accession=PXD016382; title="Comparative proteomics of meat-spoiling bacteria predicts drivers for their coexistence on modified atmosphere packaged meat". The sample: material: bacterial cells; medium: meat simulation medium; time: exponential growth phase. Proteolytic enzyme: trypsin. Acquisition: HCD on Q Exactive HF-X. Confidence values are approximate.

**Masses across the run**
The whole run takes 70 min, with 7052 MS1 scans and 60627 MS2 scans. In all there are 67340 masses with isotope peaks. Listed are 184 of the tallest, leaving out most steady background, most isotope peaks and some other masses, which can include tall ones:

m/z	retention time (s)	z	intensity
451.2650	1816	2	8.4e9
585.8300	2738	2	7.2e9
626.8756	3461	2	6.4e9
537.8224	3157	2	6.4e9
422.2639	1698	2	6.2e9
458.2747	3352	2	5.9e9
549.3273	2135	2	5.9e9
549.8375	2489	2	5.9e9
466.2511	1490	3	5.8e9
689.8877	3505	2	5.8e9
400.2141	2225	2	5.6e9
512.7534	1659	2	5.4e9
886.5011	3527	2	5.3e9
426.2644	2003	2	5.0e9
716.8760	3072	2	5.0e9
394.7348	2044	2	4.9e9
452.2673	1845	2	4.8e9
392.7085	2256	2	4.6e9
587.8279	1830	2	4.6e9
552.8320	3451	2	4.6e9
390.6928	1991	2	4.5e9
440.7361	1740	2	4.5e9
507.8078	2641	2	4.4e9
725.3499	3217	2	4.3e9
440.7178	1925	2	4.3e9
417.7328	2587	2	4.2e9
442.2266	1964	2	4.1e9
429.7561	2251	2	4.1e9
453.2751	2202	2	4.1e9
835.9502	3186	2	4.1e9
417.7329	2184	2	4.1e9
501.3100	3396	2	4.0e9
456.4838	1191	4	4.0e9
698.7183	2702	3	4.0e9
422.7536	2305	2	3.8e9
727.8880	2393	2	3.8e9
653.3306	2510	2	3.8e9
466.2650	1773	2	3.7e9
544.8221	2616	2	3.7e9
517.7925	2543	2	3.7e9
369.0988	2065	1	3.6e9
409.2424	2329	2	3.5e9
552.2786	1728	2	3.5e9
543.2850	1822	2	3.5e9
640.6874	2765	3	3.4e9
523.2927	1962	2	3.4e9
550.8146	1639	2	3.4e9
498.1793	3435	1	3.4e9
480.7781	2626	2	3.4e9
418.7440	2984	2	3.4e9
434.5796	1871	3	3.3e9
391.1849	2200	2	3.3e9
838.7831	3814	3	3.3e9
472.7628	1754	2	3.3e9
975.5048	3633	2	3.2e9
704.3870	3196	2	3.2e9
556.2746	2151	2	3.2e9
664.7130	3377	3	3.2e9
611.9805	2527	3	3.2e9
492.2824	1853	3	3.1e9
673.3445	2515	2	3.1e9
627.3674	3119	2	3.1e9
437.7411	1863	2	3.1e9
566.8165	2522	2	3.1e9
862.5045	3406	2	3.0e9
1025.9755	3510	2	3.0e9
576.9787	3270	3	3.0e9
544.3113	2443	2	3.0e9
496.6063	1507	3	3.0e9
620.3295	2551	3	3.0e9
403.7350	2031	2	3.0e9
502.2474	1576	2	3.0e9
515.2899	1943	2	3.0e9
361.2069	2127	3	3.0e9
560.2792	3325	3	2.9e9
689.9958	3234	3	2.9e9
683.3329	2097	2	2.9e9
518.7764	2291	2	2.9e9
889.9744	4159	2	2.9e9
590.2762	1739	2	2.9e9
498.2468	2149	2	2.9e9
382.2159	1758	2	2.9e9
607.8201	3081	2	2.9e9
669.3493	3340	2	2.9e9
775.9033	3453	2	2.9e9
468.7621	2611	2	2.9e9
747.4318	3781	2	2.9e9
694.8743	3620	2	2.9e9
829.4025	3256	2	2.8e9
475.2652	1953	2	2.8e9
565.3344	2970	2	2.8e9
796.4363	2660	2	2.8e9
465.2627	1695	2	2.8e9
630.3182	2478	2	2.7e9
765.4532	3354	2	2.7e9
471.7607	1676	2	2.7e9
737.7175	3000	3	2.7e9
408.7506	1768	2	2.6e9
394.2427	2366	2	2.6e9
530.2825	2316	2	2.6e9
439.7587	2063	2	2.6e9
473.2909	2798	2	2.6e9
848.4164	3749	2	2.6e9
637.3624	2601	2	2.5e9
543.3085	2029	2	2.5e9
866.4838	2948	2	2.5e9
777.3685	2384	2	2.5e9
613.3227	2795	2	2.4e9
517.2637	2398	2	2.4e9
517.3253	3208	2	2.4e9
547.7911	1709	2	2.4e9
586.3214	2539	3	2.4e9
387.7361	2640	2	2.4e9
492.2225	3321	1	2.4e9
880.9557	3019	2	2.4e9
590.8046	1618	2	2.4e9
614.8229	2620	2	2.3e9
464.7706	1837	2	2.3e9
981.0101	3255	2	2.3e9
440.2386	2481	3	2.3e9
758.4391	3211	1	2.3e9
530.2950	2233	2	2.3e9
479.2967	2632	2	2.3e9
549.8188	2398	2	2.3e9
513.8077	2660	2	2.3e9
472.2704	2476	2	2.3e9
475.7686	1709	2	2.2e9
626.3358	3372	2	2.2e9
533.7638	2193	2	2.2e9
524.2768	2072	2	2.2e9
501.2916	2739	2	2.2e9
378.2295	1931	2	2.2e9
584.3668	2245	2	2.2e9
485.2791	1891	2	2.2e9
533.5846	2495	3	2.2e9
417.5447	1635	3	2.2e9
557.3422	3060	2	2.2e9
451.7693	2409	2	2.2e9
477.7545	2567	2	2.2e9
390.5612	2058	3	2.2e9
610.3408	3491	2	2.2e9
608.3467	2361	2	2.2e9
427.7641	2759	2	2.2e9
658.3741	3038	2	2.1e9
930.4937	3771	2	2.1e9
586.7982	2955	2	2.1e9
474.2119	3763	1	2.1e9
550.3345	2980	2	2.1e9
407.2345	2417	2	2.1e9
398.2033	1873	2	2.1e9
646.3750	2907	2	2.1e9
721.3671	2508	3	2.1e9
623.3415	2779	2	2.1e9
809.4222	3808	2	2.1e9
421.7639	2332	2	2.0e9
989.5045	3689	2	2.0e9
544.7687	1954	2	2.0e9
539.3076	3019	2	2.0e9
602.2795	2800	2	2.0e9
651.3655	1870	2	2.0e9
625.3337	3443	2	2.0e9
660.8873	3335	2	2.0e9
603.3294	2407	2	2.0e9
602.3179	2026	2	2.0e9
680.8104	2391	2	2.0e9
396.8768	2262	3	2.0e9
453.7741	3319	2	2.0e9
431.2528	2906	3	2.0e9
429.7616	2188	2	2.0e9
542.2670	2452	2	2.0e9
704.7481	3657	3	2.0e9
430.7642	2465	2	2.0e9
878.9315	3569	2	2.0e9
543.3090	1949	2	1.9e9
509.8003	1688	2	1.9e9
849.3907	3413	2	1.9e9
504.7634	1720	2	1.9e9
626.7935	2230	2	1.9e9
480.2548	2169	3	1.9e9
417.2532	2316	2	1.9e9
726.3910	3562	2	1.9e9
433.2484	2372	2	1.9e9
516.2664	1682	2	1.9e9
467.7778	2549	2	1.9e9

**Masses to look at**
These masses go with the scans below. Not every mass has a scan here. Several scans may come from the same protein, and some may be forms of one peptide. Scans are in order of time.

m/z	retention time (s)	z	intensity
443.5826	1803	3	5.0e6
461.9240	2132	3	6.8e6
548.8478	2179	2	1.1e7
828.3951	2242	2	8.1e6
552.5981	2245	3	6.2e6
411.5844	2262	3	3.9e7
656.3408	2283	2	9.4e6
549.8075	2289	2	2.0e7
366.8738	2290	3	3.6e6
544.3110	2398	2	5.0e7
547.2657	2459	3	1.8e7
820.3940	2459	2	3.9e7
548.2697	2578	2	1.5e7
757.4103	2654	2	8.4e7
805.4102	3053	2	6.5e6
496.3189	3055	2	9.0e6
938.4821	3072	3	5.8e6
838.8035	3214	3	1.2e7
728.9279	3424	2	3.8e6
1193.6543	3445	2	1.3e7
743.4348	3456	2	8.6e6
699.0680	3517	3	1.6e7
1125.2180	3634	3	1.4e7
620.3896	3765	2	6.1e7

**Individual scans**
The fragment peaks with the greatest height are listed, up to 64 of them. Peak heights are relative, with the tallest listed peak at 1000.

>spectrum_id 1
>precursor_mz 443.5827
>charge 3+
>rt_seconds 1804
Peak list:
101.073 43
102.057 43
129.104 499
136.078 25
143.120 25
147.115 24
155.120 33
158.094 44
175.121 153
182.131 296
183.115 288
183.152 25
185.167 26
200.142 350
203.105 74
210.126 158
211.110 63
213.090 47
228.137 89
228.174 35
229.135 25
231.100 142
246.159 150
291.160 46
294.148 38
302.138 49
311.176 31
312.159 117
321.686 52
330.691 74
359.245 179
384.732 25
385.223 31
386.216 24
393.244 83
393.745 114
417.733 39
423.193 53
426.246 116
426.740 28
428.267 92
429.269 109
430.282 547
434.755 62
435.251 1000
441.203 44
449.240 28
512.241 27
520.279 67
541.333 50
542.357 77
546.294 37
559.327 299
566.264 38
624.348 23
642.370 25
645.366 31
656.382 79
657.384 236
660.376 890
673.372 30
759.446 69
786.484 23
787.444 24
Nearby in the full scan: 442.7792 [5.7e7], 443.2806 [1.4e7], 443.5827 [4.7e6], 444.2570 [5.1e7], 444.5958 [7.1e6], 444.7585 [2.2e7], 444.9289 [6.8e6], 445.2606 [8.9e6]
Proposed sequence: NADKLGPIASQSK - high
From: D-alanyl-D-alanine carboxypeptidase (KII88_02650, A0AB35FXL3)
Fragment assignments: 147.12 [y1] | 158.09 [a2] | 291.16 [b6-18^2+] | 449.24 [y4] | 520.28 [y5] | 787.44 [y8]

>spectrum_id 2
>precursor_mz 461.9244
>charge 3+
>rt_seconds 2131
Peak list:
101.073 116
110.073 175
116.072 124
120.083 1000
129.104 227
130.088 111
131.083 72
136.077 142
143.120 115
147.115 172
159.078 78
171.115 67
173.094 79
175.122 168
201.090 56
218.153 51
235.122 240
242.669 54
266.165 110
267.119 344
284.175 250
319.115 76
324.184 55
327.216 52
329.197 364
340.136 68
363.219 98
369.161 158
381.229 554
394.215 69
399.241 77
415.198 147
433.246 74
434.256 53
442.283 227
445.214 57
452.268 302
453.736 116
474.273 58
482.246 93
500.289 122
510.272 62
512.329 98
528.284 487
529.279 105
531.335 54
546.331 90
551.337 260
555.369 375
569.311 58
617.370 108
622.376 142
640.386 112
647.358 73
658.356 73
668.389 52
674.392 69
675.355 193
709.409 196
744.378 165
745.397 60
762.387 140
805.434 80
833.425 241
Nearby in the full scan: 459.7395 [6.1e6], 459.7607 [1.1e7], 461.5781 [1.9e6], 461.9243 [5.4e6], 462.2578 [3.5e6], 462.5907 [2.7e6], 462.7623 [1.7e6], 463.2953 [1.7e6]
Proposed sequence: EREIFSAVAPHK - very high
From: Bifunctional protein FolD (folD, A0ABS7V2T4)
Fragment assignments: 110.07 [imm. H] | 120.08 [imm. F] | 129.10 [y1-18] | 130.09 [y1-17] | 131.08 [int SA-28] | 143.12 [int AV-28] | 147.12 [y1] | 159.08 [int SA] | 171.12 [int AV] | 235.12 [int PH] | 266.17 [y2-18] | 284.18 [y2] | 363.22 [y3-18] | 381.23 [y3] | 399.24 [int REI] | 415.20 [b3] | 434.26 [y4-18] | 452.27 [y4] | 500.29 [a4] | 510.27 [b4-18] | 528.28 [b4] | 551.34 [y5] | 622.38 [y6] | 647.36 [a5] | 675.36 [b5] | 709.41 [y7] | 744.38 [b6-18] | 762.39 [b6] | 805.43 [a7] | 833.43 [b7]

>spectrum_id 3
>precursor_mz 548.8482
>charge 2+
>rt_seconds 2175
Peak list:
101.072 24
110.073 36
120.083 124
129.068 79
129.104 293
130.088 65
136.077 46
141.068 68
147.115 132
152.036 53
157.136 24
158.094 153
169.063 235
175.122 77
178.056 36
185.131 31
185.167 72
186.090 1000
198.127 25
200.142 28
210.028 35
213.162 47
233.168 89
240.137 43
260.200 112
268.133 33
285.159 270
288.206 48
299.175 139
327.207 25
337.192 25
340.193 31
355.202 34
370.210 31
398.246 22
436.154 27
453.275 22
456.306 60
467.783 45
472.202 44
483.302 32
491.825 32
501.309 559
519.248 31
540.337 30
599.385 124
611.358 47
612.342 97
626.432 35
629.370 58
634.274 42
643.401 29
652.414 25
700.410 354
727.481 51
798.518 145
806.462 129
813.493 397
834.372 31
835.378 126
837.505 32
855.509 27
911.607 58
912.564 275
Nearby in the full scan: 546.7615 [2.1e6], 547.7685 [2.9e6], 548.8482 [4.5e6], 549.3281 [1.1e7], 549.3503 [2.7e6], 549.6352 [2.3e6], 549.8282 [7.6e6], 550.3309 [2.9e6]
Proposed sequence: NAIAKPLEIK - very high
From: D-alanyl-D-alanine carboxypeptidase (KII88_02650, A0AB35FXL3)
Fragment assignments: 129.10 [y1-18] | 130.09 [y1-17] | 147.12 [y1] | 158.09 [a2] | 169.06 [b2-17] | 186.09 [b2] | 260.20 [y2] | 299.18 [b3] | 340.19 [int PLE] | 370.21 [b4] | 453.28 [int PLEI] | 456.31 [y8^2+] | 491.83 [y9^2+] | 540.34 [parent-17^2+] | 599.39 [y5] | 727.48 [y6] | 798.52 [y7] | 911.61 [y8]

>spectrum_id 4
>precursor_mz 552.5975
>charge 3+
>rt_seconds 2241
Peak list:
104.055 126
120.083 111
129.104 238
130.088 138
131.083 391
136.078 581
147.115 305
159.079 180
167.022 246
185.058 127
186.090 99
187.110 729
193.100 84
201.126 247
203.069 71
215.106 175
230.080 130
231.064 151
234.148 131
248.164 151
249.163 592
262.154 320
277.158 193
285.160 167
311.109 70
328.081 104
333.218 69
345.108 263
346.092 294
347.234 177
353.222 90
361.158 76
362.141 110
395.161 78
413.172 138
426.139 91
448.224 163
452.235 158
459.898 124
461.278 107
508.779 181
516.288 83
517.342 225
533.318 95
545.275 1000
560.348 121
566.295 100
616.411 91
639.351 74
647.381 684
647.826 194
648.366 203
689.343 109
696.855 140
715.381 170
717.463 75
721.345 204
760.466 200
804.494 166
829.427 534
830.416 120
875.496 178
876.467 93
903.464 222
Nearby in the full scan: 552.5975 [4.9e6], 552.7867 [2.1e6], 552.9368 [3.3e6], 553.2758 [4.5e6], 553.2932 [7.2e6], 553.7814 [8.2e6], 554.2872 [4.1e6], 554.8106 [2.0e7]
Proposed sequence: DVM[Oxidation]YDIPSRDDVSK - very high
From: ATP-dependent Clp protease ATP-binding subunit ClpX (clpX, A0AB35FYZ7)
Fragment assignments: 104.06 [imm. M] | 129.10 [y1-18] | 130.09 [y1-17] | 136.08 [imm. Y] | 147.12 [y1] | 187.11 [a2] | 215.11 [b2] | 234.15 [y2] | 333.22 [y3] | 362.14 [b3] | 426.14 [int M[Oxidation]YD] | 452.24 [y8^2+] | 508.78 [y9^2+] | 566.30 [y10^2+] | 647.83 [y11^2+] | 689.34 [y12-64^2+] | 721.35 [y12^2+] | 903.46 [y8]
Looks chimeric with: YLNGIPADSR, charge 2, m/z 553.29; its peaks: 262.15 [y2] | 277.16 [b2] | 448.22 [b4] | 545.28 [y5] | 715.38 [y7] | 829.43 [y8]

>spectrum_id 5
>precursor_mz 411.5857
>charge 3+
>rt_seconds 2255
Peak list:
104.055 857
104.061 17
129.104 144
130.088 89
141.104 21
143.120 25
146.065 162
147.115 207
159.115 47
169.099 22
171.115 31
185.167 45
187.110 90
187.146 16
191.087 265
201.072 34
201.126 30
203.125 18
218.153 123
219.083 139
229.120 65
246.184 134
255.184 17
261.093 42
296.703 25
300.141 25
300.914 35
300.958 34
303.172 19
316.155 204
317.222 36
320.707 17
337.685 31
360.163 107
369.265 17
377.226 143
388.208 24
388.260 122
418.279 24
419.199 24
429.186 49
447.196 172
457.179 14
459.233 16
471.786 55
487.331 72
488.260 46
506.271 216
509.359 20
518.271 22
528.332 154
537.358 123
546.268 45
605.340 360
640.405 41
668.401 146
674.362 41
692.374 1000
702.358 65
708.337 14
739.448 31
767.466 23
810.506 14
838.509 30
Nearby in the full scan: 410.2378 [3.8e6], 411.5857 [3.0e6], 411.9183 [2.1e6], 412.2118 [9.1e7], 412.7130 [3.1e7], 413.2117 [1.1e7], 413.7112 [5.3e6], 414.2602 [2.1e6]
Proposed sequence: unassigned

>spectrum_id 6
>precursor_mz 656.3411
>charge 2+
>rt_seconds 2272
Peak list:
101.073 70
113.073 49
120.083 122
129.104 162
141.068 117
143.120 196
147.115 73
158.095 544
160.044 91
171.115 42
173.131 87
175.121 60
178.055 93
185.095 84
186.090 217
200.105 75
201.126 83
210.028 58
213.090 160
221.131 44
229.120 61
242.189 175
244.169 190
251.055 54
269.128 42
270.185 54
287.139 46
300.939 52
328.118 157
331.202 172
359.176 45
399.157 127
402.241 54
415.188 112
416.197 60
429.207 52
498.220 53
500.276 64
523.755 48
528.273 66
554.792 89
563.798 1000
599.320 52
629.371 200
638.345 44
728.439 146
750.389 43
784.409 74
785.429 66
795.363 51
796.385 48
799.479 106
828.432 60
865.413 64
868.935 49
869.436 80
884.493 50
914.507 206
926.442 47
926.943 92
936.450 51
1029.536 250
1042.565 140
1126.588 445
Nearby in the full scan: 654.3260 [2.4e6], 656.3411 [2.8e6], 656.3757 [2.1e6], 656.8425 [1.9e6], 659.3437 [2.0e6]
Proposed sequence: NAPDDAVNLASPK - very high
From: D-alanyl-D-alanine carboxypeptidase (KII88_02650, A0AB35FXL3)
Fragment assignments: 129.10 [y1-18] | 143.12 [int AV-28] | 147.12 [y1] | 158.10 [a2] | 171.12 [int AV] | 185.10 [int SP] | 186.09 [b2] | 213.09 [int PD] | 244.17 [y2] | 328.12 [int PDD] | 331.20 [y3] | 399.16 [int APDD] | 402.24 [y4] | 554.79 [y11-18^2+] | 563.80 [y11^2+] | 599.32 [y12^2+] | 629.37 [y6] | 728.44 [y7] | 799.48 [y8] | 914.51 [y9] | 1029.54 [y10] | 1126.59 [y11]

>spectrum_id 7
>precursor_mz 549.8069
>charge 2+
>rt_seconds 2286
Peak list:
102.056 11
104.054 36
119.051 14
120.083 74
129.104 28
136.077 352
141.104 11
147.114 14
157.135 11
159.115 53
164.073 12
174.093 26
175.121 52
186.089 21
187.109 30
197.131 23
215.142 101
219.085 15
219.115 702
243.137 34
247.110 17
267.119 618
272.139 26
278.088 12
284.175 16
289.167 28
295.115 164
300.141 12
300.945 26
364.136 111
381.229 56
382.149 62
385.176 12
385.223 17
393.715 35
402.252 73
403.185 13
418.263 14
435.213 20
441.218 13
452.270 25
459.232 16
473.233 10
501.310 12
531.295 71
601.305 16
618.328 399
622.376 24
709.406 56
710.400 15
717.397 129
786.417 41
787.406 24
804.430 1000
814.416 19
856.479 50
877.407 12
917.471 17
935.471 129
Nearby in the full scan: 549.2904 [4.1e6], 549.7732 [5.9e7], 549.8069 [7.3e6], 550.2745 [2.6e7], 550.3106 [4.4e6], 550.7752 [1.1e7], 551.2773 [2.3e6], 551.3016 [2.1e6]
Compared with scan 2, this peptide measures about 285.15 Da lighter. Shared peaks include scan 2's y1, y2, y3, y4, y6 and y7. Moved by the same mass: that scan's b4 to 243.14 (b2 here).
Proposed sequence: EIFSAVAPHK - high
From: Bifunctional protein FolD (folD, A0ABS7V2T4)
Fragment assignments: 102.06 [a1] | 120.08 [imm. F] | 129.10 [y1-18] | 147.11 [y1] | 215.14 [a2] | 243.14 [b2] | 284.18 [y2] | 381.23 [y3] | 452.27 [y4] | 459.23 [b4-18] | 622.38 [y6] | 709.41 [y7] | 856.48 [y8]
Looks chimeric with: YMSVSEINR, charge 2, m/z 549.77; its peaks: 175.12 [y1] | 289.17 [y2] | 295.12 [b2] | 382.15 [b3] | 402.25 [y3] | 531.30 [y4] | 618.33 [y5] | 717.40 [y6] | 804.43 [y7] | 935.47 [y8]

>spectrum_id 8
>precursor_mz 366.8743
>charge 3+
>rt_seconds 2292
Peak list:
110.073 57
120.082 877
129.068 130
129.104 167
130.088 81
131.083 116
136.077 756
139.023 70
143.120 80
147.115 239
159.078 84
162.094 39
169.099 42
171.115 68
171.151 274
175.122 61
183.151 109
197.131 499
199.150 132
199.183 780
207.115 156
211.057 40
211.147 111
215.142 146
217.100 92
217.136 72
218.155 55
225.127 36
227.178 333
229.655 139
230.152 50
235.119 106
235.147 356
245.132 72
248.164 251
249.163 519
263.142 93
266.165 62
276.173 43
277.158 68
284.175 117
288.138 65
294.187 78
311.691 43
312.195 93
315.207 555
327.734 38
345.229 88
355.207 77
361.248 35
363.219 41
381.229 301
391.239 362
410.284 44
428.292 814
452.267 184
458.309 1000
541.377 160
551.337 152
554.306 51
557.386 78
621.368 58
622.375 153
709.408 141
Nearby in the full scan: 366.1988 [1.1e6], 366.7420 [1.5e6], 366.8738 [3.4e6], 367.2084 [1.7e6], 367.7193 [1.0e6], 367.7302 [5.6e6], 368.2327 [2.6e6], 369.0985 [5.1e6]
The same neutral mass as scan 7, in a different charge state and at about the same time. Shared peaks include scan 7's y1, y2, y3, y4, y6 and y7.
Proposed sequence: EIFSAVAPHK - very high
From: Bifunctional protein FolD (folD, A0ABS7V2T4)
Fragment assignments: 110.07 [imm. H] | 120.08 [imm. F] | 129.10 [y1-18] | 130.09 [y1-17] | 147.12 [y1] | 215.14 [a2] | 225.13 [b2-18] | 266.17 [y2-18] | 276.17 [y5^2+] | 284.18 [y2] | 311.69 [y6^2+] | 355.21 [y7^2+] | 363.22 [y3-18] | 381.23 [y3] | 452.27 [y4] | 551.34 [y5] | 622.38 [y6] | 709.41 [y7]

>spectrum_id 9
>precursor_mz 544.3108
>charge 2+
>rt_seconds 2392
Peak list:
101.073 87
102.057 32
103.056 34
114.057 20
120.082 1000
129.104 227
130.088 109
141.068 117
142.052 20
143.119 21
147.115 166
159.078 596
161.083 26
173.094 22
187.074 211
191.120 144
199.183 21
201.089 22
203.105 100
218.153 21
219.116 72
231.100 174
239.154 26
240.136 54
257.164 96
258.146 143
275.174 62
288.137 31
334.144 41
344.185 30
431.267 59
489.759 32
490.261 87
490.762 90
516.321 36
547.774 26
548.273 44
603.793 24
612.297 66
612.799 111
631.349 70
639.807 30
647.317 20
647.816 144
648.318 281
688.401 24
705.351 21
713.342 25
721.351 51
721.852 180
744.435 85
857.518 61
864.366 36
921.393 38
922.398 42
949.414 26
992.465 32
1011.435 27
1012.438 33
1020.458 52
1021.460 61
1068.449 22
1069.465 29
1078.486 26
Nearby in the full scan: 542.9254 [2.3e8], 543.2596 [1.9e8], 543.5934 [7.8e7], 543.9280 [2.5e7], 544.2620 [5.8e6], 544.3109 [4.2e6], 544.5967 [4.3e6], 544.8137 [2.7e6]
Proposed sequence: TEILDGAAVAK - high
From: Bifunctional protein FolD (folD, A0ABS7V2T4)
Fragment assignments: 102.06 [imm. E] | 129.10 [y1-18] | 130.09 [y1-17] | 147.12 [y1] | 203.11 [a2] | 218.15 [y2] | 231.10 [b2] | 344.19 [b3] | 516.32 [y6] | 631.35 [y7] | 744.44 [y8] | 857.52 [y9]

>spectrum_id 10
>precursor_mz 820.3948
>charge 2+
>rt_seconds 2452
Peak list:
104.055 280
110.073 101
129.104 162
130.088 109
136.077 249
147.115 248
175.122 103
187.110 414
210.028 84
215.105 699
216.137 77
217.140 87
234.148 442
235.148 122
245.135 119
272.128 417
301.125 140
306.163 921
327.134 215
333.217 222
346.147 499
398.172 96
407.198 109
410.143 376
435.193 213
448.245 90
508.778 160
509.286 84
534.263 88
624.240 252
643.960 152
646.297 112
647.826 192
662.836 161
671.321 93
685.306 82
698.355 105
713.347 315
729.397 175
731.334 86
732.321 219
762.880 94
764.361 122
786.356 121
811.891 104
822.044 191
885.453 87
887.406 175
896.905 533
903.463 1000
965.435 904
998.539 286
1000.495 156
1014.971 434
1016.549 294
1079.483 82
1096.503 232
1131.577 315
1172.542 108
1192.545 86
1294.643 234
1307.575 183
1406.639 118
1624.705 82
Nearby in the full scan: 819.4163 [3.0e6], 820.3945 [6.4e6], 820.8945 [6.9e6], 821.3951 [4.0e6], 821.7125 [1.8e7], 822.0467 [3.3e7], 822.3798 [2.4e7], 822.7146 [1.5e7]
Compared with scan 4, this peptide measures about 16.00 Da lighter. Recurring here: that scan's b2, y1, y2, y3, y8, y9^2+ and y11^2+. Moved by the same mass, divided by the ion's charge: that scan's b3 to 346.15, y12^2+ to 713.35.
Proposed sequence: DVMYDIPSRDDVSK - very high
From: ATP-dependent Clp protease ATP-binding subunit ClpX (clpX, A0AB35FYZ7)
Fragment assignments: 104.06 [imm. M] | 129.10 [y1-18] | 130.09 [y1-17] | 136.08 [imm. Y] | 147.12 [y1] | 187.11 [a2] | 215.11 [b2] | 216.14 [y2-18] | 234.15 [y2] | 333.22 [y3] | 346.15 [b3] | 410.14 [int MYD] | 448.25 [y4] | 508.78 [y9^2+] | 624.24 [b5] | 647.83 [y11^2+] | 713.35 [y12^2+] | 762.88 [y13^2+] | 885.45 [y8-18] | 903.46 [y8] | 998.54 [y9-18] | 1016.55 [y9] | 1131.58 [y10] | 1192.55 [b10] | 1294.64 [y11] | 1307.58 [b11] | 1406.64 [b12]

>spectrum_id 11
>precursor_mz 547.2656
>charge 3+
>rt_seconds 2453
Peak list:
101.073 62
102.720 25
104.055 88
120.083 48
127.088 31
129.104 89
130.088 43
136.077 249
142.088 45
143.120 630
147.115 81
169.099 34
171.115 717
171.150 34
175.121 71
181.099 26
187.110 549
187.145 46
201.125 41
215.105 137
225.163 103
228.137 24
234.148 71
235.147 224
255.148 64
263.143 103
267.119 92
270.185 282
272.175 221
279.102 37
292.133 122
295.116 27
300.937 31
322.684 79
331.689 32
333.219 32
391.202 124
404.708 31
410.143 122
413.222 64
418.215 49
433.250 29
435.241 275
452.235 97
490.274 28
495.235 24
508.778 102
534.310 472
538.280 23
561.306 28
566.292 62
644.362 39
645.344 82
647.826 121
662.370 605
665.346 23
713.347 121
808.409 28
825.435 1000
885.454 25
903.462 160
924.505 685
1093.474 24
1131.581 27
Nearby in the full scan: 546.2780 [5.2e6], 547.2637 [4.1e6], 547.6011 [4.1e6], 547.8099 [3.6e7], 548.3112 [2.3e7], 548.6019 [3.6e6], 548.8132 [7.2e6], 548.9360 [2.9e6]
The same neutral mass as scan 10, in a different charge state and at about the same time. Recurring here: that scan's y1, y2, y3, y8, y9^2+, y10, y11^2+ and y12^2+.
Proposed sequence: DVMYDIPSRDDVSK - very high
From: ATP-dependent Clp protease ATP-binding subunit ClpX (clpX, A0AB35FYZ7)
Fragment assignments: 104.06 [imm. M] | 129.10 [y1-18] | 130.09 [y1-17] | 136.08 [imm. Y] | 147.12 [y1] | 187.11 [a2] | 215.11 [b2] | 234.15 [y2] | 333.22 [y3] | 410.14 [int MYD] | 452.24 [y8^2+] | 508.78 [y9^2+] | 566.29 [y10^2+] | 647.83 [y11^2+] | 713.35 [y12^2+] | 885.45 [y8-18] | 903.46 [y8] | 1131.58 [y10]
Looks chimeric with: AVVYQVYPR, charge 2, m/z 547.81; its peaks: 171.12 [b2] | 175.12 [y1] | 270.19 [b3] | 272.18 [y2] | 433.25 [b4] | 435.24 [y3] | 534.31 [y4] | 561.31 [b5] | 662.37 [y5] | 825.44 [y6] | 924.51 [y7]

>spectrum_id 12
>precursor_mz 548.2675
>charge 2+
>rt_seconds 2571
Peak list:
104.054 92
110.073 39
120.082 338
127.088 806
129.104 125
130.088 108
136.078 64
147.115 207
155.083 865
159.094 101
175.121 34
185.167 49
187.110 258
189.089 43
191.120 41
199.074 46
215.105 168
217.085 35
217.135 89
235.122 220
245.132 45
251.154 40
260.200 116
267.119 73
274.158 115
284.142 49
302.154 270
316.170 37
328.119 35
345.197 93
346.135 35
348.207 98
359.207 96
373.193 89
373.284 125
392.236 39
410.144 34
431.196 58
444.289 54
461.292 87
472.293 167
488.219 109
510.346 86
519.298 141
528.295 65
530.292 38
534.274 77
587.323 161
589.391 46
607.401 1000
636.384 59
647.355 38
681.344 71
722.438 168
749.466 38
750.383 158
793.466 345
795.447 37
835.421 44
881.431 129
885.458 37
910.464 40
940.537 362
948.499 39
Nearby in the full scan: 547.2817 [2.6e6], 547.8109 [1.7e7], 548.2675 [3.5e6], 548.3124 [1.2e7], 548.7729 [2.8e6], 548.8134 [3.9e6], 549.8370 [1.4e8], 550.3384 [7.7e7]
Relative to scan 11, the neutral mass is about 544.25 Da lighter. The peaks in common include that scan's b2. Moved by the same mass: that scan's y8 to 359.21 (y3 here), y10 to 587.32 (y5 here).
Proposed sequence: DVMYDIPSR - very high
From: ATP-dependent Clp protease ATP-binding subunit ClpX (clpX, A0AB35FYZ7)
Fragment assignments: 104.05 [imm. M] | 136.08 [imm. Y] | 175.12 [y1] | 187.11 [a2] | 215.11 [b2] | 359.21 [y3] | 472.29 [y4] | 587.32 [y5] | 750.38 [y6] | 881.43 [y7]

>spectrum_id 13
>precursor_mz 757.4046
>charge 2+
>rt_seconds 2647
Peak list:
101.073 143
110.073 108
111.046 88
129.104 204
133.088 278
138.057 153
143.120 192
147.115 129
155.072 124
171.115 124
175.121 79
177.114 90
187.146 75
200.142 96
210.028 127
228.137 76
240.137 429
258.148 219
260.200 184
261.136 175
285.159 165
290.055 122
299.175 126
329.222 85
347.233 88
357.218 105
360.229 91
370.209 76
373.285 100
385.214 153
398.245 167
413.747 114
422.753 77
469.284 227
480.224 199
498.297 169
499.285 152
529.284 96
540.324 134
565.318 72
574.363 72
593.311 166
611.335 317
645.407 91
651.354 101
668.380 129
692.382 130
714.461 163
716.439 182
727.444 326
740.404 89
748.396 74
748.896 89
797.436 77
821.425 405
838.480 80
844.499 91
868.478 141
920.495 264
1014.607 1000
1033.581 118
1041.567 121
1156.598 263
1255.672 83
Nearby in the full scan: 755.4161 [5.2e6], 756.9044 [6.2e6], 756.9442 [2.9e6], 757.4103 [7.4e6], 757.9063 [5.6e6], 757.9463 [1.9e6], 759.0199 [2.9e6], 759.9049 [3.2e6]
Proposed sequence: ASVVDGEQPELQLK at M+1 - high
From: ATP-dependent Clp protease ATP-binding subunit ClpX (clpX, A0AB35FYZ7)
Fragment assignments: 101.07 [imm. Q] | 129.10 [y1-18] | 147.12 [y1] | 240.14 [b3-18] | 258.15 [b3] | 260.20 [y2] | 329.22 [a4] | 357.22 [b4] | 727.44 [y6] | 748.40 [parent-17^2+] | 748.90 [parent-17^2+ isotope] | 838.48 [y7-17] | 1041.57 [y9] | 1156.60 [y10] | 1255.67 [y11]

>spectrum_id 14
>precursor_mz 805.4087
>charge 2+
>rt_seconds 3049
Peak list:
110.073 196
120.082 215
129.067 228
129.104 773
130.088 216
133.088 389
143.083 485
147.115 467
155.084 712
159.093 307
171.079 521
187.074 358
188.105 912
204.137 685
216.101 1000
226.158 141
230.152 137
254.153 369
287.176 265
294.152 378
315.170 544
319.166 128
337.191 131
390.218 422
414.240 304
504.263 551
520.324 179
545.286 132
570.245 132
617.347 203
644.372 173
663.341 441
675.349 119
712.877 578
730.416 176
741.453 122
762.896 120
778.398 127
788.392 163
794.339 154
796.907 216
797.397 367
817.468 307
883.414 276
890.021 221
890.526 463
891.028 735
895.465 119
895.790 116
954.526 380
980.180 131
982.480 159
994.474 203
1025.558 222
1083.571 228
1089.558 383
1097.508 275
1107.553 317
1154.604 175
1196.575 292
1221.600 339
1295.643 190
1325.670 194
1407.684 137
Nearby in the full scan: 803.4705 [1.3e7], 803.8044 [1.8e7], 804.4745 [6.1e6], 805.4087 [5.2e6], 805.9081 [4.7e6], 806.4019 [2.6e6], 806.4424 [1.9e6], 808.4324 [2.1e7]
Proposed sequence: SGAVVVDVGMNYVN[Deamidated]GK - very high
From: Bifunctional protein FolD (folD, A0ABS7V2T4)
Fragment assignments: 129.10 [y1-18] | 130.09 [y1-17] | 147.12 [y1] | 188.11 [a3] | 204.14 [y2] | 216.10 [b3] | 287.18 [a4] | 315.17 [b4] | 319.17 [y3] | 414.24 [b5] | 883.41 [y8] | 982.48 [y9] | 1097.51 [y10] | 1196.58 [y11] | 1295.64 [y12]

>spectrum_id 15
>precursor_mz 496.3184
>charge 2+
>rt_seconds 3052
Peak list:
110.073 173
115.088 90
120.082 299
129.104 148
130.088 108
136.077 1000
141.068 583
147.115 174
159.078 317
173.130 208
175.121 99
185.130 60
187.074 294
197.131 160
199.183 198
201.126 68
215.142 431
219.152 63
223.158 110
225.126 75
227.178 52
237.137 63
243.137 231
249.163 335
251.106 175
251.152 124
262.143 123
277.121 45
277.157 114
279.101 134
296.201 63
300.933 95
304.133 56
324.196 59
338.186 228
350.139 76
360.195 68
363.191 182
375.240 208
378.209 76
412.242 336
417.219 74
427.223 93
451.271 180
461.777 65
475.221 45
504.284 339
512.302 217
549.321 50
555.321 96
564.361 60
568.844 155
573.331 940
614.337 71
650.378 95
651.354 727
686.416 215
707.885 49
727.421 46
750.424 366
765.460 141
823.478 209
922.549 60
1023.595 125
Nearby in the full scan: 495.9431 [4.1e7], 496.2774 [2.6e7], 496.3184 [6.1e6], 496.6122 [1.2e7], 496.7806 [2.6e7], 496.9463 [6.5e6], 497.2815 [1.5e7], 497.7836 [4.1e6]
Proposed sequence: LLTAYAVLK - high
From: D-alanyl-D-alanine carboxypeptidase (KII88_02650, A0AB35FXL3)
Fragment assignments: 129.10 [y1-18] | 130.09 [y1-17] | 136.08 [imm. Y] | 147.12 [y1] | 199.18 [a2] | 227.18 [b2] | 324.20 [y6-17^2+] | 765.46 [y7]

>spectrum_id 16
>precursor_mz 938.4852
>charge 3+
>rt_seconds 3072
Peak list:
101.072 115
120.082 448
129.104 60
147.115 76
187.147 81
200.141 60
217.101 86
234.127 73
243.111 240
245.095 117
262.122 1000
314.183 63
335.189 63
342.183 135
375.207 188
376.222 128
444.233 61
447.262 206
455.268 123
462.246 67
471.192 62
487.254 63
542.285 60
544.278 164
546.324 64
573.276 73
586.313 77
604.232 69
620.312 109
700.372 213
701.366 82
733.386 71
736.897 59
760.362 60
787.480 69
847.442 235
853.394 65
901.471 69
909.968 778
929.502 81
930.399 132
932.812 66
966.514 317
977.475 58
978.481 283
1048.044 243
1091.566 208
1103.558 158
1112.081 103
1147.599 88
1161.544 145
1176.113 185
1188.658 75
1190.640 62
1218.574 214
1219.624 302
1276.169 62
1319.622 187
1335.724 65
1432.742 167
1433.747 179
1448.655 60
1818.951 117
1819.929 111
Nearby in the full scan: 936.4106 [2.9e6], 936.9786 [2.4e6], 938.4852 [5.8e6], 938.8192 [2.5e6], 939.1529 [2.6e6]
Proposed sequence: FNLSGAQYLPTSDDSDKSVQLVATQK at M+1 - very high
From: D-alanyl-D-alanine carboxypeptidase (KII88_02650, A0AB35FXL3)
Fragment assignments: 101.07 [imm. Q] | 120.08 [imm. F] | 129.10 [y1-18] | 147.12 [y1] | 234.13 [a2] | 245.10 [b2-17] | 262.12 [b2] | 375.21 [b3] | 376.22 [y3] | 444.23 [b4-18] | 447.26 [y4] | 462.25 [b4] | 546.32 [y5] | 573.28 [b6-17] | 701.37 [y13-17^2+] | 787.48 [y7] | 909.97 [y17^2+] | 966.51 [y18^2+] | 977.48 [b9-17] | 978.48 [b9-17 isotope] | 1048.04 [y19^2+] | 1091.57 [b10] | 1103.56 [y20-17^2+] | 1112.08 [y20^2+] | 1147.60 [y21^2+] | 1176.11 [y22^2+] | 1219.62 [y23^2+] | 1276.17 [y24^2+] | 1818.95 [y17]

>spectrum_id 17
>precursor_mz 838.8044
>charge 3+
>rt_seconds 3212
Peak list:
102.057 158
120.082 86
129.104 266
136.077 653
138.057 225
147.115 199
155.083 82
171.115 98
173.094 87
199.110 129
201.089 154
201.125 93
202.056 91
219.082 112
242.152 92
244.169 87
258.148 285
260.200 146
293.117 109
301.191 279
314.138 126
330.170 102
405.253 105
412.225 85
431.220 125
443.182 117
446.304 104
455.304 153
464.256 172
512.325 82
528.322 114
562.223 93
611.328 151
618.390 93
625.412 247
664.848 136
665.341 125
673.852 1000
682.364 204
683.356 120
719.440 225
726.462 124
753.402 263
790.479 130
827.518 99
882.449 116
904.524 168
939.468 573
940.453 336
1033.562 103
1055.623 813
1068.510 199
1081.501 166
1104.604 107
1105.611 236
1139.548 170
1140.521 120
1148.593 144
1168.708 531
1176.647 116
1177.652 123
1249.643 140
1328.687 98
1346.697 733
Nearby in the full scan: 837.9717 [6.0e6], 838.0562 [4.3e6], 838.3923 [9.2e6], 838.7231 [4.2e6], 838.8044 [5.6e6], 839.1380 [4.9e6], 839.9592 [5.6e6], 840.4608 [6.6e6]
Proposed sequence: KAAALGITTLDIPTDENATTASVIK - very high
From: Bifunctional protein FolD (folD, A0ABS7V2T4)
Fragment assignments: 102.06 [imm. E] | 129.10 [y1-18] | 147.12 [y1] | 155.08 [int AT-18] | 171.12 [int LG] | 173.09 [int AT] | 199.11 [int PT] | 242.15 [int ALG] | 258.15 [int ASV] | 260.20 [y2] | 314.14 [int PTD] | 330.17 [int TLD] | 405.25 [b9-18^2+] | 431.22 [int TTLD] | 443.18 [int PTDE] | 446.30 [y4] | 455.30 [b5] | 512.33 [b6] | 618.39 [y6] | 625.41 [b7] | 664.85 [y13-18^2+] | 665.34 [y13-17^2+] | 673.85 [y13^2+] | 719.44 [y7] | 726.46 [b8] | 790.48 [y8] | 904.52 [y9] | 1033.56 [y10] | 1055.62 [b11] | 1148.59 [y11] | 1168.71 [b12] | 1249.64 [y12] | 1328.69 [y13-18] | 1346.70 [y13]

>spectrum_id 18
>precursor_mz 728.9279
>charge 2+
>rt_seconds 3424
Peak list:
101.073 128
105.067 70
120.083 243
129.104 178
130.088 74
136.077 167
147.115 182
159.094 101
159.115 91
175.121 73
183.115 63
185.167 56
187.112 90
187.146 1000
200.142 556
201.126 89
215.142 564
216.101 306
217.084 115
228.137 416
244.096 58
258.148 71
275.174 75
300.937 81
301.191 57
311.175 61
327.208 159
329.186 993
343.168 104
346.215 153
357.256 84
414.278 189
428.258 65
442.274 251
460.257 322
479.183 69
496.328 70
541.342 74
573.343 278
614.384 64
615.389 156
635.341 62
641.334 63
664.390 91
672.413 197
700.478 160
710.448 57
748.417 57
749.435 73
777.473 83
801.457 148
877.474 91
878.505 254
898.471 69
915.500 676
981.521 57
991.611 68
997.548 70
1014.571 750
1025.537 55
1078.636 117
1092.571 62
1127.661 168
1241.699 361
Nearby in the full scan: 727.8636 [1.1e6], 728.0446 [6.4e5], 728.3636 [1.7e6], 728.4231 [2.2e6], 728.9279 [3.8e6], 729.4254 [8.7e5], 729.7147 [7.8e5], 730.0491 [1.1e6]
Proposed sequence: TLNIVNEVLNAQK at M+1 - very high
From: D-alanyl-D-alanine carboxypeptidase (KII88_02650, A0AB35FXL3)
Fragment assignments: 101.07 [imm. Q] | 129.10 [y1-18] | 130.09 [y1-17] | 147.12 [y1] | 187.15 [a2] | 200.14 [int LN-28] | 215.14 [b2] | 216.10 [int NE-28] | 228.14 [int LN] | 244.10 [int NE] | 258.15 [y2-17] | 275.17 [y2] | 301.19 [a3] | 311.18 [b3-18] | 327.21 [int NIV] | 329.19 [b3] | 343.17 [int VNE] | 346.22 [y3] | 414.28 [a4] | 442.27 [b4] | 460.26 [y4] | 541.34 [b5] | 573.34 [y5] | 672.41 [y6] | 801.46 [y7] | 898.47 [y8-17] | 915.50 [y8] | 997.55 [y9-17] | 1014.57 [y9] | 1127.66 [y10] | 1241.70 [y11]

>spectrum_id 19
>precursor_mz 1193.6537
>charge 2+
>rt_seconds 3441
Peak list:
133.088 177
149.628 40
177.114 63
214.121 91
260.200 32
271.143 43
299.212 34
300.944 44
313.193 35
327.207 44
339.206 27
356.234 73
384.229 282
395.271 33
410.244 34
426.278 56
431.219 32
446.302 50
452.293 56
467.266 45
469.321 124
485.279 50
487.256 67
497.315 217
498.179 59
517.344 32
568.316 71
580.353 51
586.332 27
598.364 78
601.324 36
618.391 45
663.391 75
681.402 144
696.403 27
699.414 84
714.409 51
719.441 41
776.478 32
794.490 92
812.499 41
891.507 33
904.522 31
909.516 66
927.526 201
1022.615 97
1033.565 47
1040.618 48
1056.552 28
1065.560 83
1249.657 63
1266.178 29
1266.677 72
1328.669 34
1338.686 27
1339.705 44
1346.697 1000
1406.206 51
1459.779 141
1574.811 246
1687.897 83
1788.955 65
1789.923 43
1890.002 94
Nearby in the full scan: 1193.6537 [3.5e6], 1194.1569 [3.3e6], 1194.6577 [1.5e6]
Compared with scan 17, the neutral mass is about 128.10 Da lighter. Shared peaks include scan 17's y2, y4, y6, y7, y9, y10 and y13. Shifted by that mass: scan 17's b5 to 327.21 (b4 here), b6 to 384.23 (b5 here), b7 to 497.32 (b6 here), b8 to 598.36 (b7 here), b11 to 927.53 (b10 here).
Proposed sequence: AAALGITTLDIPTDENATTASVIK - very high
From: Bifunctional protein FolD (folD, A0ABS7V2T4)
Fragment assignments: 214.12 [b3] | 260.20 [y2] | 299.21 [a4] | 313.19 [int AALG] | 327.21 [b4] | 356.23 [a5] | 384.23 [b5] | 431.22 [int TTLD] | 446.30 [y4] | 469.32 [a6] | 497.32 [b6] | 517.34 [y5] | 580.35 [b7-18] | 598.36 [b7] | 618.39 [y6] | 681.40 [b8-18] | 699.41 [b8] | 719.44 [y7] | 794.49 [b9-18] | 812.50 [b9] | 904.52 [y9] | 909.52 [b10-18] | 927.53 [b10] | 1033.57 [y10] | 1040.62 [b11] | 1346.70 [y13] | 1459.78 [y14] | 1574.81 [y15] | 1687.90 [y16] | 1788.96 [y17] | 1890.00 [y18]

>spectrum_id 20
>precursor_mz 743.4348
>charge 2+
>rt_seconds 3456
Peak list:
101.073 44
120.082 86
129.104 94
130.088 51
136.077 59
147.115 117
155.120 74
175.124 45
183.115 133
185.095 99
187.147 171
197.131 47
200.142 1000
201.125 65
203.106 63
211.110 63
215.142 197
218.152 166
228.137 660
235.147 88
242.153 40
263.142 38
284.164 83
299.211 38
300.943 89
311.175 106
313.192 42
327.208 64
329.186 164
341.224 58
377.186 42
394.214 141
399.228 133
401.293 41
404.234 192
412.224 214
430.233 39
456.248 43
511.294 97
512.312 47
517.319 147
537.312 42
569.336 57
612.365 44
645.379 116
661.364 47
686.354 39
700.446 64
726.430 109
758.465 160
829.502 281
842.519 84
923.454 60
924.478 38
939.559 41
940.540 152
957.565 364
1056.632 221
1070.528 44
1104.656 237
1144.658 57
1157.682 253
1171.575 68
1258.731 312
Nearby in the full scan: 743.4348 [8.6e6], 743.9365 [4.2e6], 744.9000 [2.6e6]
Proposed sequence: NLTTVQALQLWAK - very high
From: D-alanyl-D-alanine carboxypeptidase (KII88_02650, A0AB35FXL3)
Fragment assignments: 101.07 [imm. Q] | 129.10 [y1-18] | 130.09 [y1-17] | 147.12 [y1] | 185.10 [int TT-18] | 187.15 [int LT-28] | 197.13 [int LT-18] | 200.14 [a2] | 201.13 [y2-17] | 203.11 [int TT] | 211.11 [b2-17] | 215.14 [int LT] | 218.15 [y2] | 228.14 [b2] | 242.15 [int LQ] | 311.18 [b3-18] | 313.19 [int QAL] | 329.19 [b3] | 404.23 [y3] | 412.22 [b4-18] | 430.23 [b4] | 511.29 [b5-18] | 517.32 [y4] | 645.38 [y5] | 758.47 [y6] | 829.50 [y7] | 940.54 [y8-17] | 957.57 [y8] | 1056.63 [y9] | 1157.68 [y10] | 1258.73 [y11]

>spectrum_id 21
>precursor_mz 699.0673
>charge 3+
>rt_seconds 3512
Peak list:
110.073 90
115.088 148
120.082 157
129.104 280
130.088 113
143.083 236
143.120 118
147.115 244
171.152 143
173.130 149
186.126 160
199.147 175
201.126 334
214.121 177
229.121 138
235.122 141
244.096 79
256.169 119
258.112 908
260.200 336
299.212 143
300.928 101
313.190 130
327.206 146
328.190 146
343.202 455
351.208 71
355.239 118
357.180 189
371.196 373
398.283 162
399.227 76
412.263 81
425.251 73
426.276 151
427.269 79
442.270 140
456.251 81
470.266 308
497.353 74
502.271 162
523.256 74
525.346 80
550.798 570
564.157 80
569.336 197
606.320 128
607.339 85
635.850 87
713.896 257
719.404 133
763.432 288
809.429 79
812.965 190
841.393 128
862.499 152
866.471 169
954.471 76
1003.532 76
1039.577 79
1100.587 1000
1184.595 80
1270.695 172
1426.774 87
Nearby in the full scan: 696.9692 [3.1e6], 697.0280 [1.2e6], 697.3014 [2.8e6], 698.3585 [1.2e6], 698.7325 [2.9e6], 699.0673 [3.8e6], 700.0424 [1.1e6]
Proposed sequence: AADIVVVGVGIPHFISGSDLK at M+1 - very high
From: Bifunctional protein FolD (folD, A0ABS7V2T4)
Fragment assignments: 110.07 [imm. H] | 115.09 [a2] | 120.08 [imm. F] | 129.10 [y1-18] | 130.09 [y1-17] | 143.08 [b2] | 147.12 [y1] | 171.15 [int VV-28] | 173.13 [int IS-28] | 199.15 [int VV] | 201.13 [int IS] | 214.12 [int GVG] | 229.12 [int DI] | 235.12 [int PH] | 256.17 [int VVG] | 258.11 [b3] | 260.20 [y2] | 313.19 [int VGVG] | 327.21 [int GVGI] | 328.19 [int DIV] | 343.20 [a4] | 355.24 [int VVVG] | 371.20 [b4] | 399.23 [int ADIV] | 442.27 [a5] | 470.27 [b5] | 502.27 [y9^2+] | 550.80 [y10^2+] | 569.34 [b6] | 606.32 [y6] | 607.34 [y11^2+] | 635.85 [y12^2+] | 713.90 [y14^2+] | 719.40 [y7] | 763.43 [y15^2+] | 812.97 [y16^2+] | 862.50 [y17^2+] | 866.47 [y8] | 1003.53 [y9] | 1100.59 [y10] | 1270.70 [y12] | 1426.77 [y14]

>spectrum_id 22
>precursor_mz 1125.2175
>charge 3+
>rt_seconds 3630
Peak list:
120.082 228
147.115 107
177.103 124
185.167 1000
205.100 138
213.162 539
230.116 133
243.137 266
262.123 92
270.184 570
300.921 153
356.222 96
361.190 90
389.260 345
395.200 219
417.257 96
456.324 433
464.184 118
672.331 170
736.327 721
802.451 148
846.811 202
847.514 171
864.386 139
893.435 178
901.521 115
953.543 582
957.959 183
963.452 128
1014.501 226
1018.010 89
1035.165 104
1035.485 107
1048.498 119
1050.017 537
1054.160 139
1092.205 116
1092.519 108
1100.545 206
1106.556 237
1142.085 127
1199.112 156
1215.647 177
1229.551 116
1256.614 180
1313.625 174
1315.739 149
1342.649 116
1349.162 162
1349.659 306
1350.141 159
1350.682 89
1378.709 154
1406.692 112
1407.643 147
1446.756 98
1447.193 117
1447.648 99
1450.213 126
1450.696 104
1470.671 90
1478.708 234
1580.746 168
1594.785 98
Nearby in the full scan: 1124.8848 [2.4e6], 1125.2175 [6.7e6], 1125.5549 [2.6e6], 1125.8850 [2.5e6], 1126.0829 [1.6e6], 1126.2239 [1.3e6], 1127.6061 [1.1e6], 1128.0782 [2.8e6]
Proposed sequence: VIGFGSDANDNAIALESENILEHVQPEDM[Oxidation]TK at M+1 - very high
From: ATP-dependent Clp protease ATP-binding subunit ClpX (clpX, A0AB35FYZ7)
Fragment assignments: 120.08 [imm. F] | 147.12 [y1] | 177.10 [int GF-28] | 185.17 [a2] | 205.10 [int GF] | 213.16 [b2] | 243.14 [int LE] | 262.12 [int GFG] | 270.18 [b3] | 356.22 [int ILE] | 389.26 [a4] | 395.20 [y3] | 417.26 [b4] | 672.33 [y6-64] | 736.33 [y6] | 864.39 [y7] | 893.44 [y15^2+] | 957.96 [y16^2+] | 963.45 [y8] | 1014.50 [y17^2+] | 1018.01 [y18-64^2+] | 1050.02 [y18^2+] | 1054.16 [y29^3+] | 1106.56 [y19^2+] | 1142.09 [y20^2+] | 1199.11 [y21^2+] | 1229.55 [y10] | 1256.61 [y22^2+] | 1313.63 [y23^2+] | 1342.65 [y11] | 1349.16 [y24^2+] | 1349.66 [y24^2+ isotope] | 1478.71 [y27^2+] | 1580.75 [y29^2+]

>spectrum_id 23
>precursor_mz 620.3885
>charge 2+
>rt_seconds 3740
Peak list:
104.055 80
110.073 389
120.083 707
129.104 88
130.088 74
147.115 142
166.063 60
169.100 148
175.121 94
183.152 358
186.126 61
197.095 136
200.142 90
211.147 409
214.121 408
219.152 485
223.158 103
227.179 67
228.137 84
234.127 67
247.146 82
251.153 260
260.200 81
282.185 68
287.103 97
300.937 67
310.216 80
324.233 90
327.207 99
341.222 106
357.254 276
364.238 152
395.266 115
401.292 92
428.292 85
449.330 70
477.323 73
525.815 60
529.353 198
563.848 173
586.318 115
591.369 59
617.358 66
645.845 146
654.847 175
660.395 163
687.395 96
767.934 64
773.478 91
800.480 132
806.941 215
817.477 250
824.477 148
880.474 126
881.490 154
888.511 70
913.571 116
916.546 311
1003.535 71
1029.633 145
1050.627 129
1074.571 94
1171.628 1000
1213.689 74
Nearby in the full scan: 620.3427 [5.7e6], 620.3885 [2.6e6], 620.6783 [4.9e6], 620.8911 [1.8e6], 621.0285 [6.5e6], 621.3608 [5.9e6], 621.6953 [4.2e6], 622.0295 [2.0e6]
Proposed sequence: LPIVTVLDELK - very high
From: ATP-dependent Clp protease ATP-binding subunit ClpX (clpX, A0AB35FYZ7)
Fragment assignments: 129.10 [y1-18] | 130.09 [y1-17] | 147.12 [y1] | 183.15 [a2] | 211.15 [b2] | 260.20 [y2] | 310.22 [int PIV] | 324.23 [b3] | 563.85 [y10^2+] | 617.36 [y5] | 817.48 [y7] | 916.55 [y8] | 1029.63 [y9]
Looks chimeric with: VNLILHPADDLMQILR, charge 3, m/z 621.03; its peaks: 175.12 [y1] | 214.12 [b2] | 327.21 [b3] | 401.29 [y3] | 529.35 [y4] | 660.40 [y5] | 773.48 [y6] | 888.51 [y7] | 1003.54 [y8] | 1074.57 [y9] | 1171.63 [y10]

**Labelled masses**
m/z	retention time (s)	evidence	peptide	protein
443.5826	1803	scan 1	NADKLGPIASQSK	D-alanyl-D-alanine carboxypeptidase (A0AB35FXL3)
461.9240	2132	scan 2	EREIFSAVAPHK	folD
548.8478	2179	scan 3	NAIAKPLEIK	D-alanyl-D-alanine carboxypeptidase (A0AB35FXL3)
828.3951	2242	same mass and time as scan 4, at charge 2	DVM[Oxidation]YDIPSRDDVSK	clpX
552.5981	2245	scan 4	DVM[Oxidation]YDIPSRDDVSK	clpX
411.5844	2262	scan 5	not assigned	-
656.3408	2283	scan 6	NAPDDAVNLASPK	D-alanyl-D-alanine carboxypeptidase (A0AB35FXL3)
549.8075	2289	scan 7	EIFSAVAPHK	folD
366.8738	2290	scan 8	EIFSAVAPHK	folD
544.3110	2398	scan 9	TEILDGAAVAK	folD
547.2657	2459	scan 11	DVMYDIPSRDDVSK	clpX
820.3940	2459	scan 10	DVMYDIPSRDDVSK	clpX
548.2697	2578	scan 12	DVMYDIPSR	clpX
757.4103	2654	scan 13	ASVVDGEQPELQLK at M+1	clpX
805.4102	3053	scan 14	SGAVVVDVGMNYVN[Deamidated]GK	folD
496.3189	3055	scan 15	LLTAYAVLK	D-alanyl-D-alanine carboxypeptidase (A0AB35FXL3)
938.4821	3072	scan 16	FNLSGAQYLPTSDDSDKSVQLVATQK at M+1	D-alanyl-D-alanine carboxypeptidase (A0AB35FXL3)
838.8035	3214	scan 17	KAAALGITTLDIPTDENATTASVIK	folD
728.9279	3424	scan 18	TLNIVNEVLNAQK at M+1	D-alanyl-D-alanine carboxypeptidase (A0AB35FXL3)
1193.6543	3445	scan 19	AAALGITTLDIPTDENATTASVIK	folD
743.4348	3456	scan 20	NLTTVQALQLWAK	D-alanyl-D-alanine carboxypeptidase (A0AB35FXL3)
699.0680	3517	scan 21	AADIVVVGVGIPHFISGSDLK at M+1	folD
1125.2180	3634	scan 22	VIGFGSDANDNAIALESENILEHVQPEDM[Oxidation]TK at M+1	clpX
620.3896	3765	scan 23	LPIVTVLDELK	clpX

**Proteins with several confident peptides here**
- Scans 1, 3, 6, 15, 16, 18 and 20: 7 peptides of D-alanyl-D-alanine carboxypeptidase (KII88_02650, A0AB35FXL3). These scans cover residues 24-33, 54-75, 144-156, 183-195, 298-310 and 379-404 of its 420 residues.
- Scans 2, 7, 8, 9, 14, 17, 19 and 21: 7 peptides of Bifunctional protein FolD (folD, A0ABS7V2T4). These scans cover residues 2-12, 52-76, 102-113 and 201-237 of its 280 residues.
- Scans 4, 10, 11, 12, 13, 22 and 23: 5 peptides of ATP-dependent Clp protease ATP-binding subunit ClpX (clpX, A0AB35FYZ7). These scans cover residues 268-298, 309-319, 383-396 and 402-415 of its 418 residues.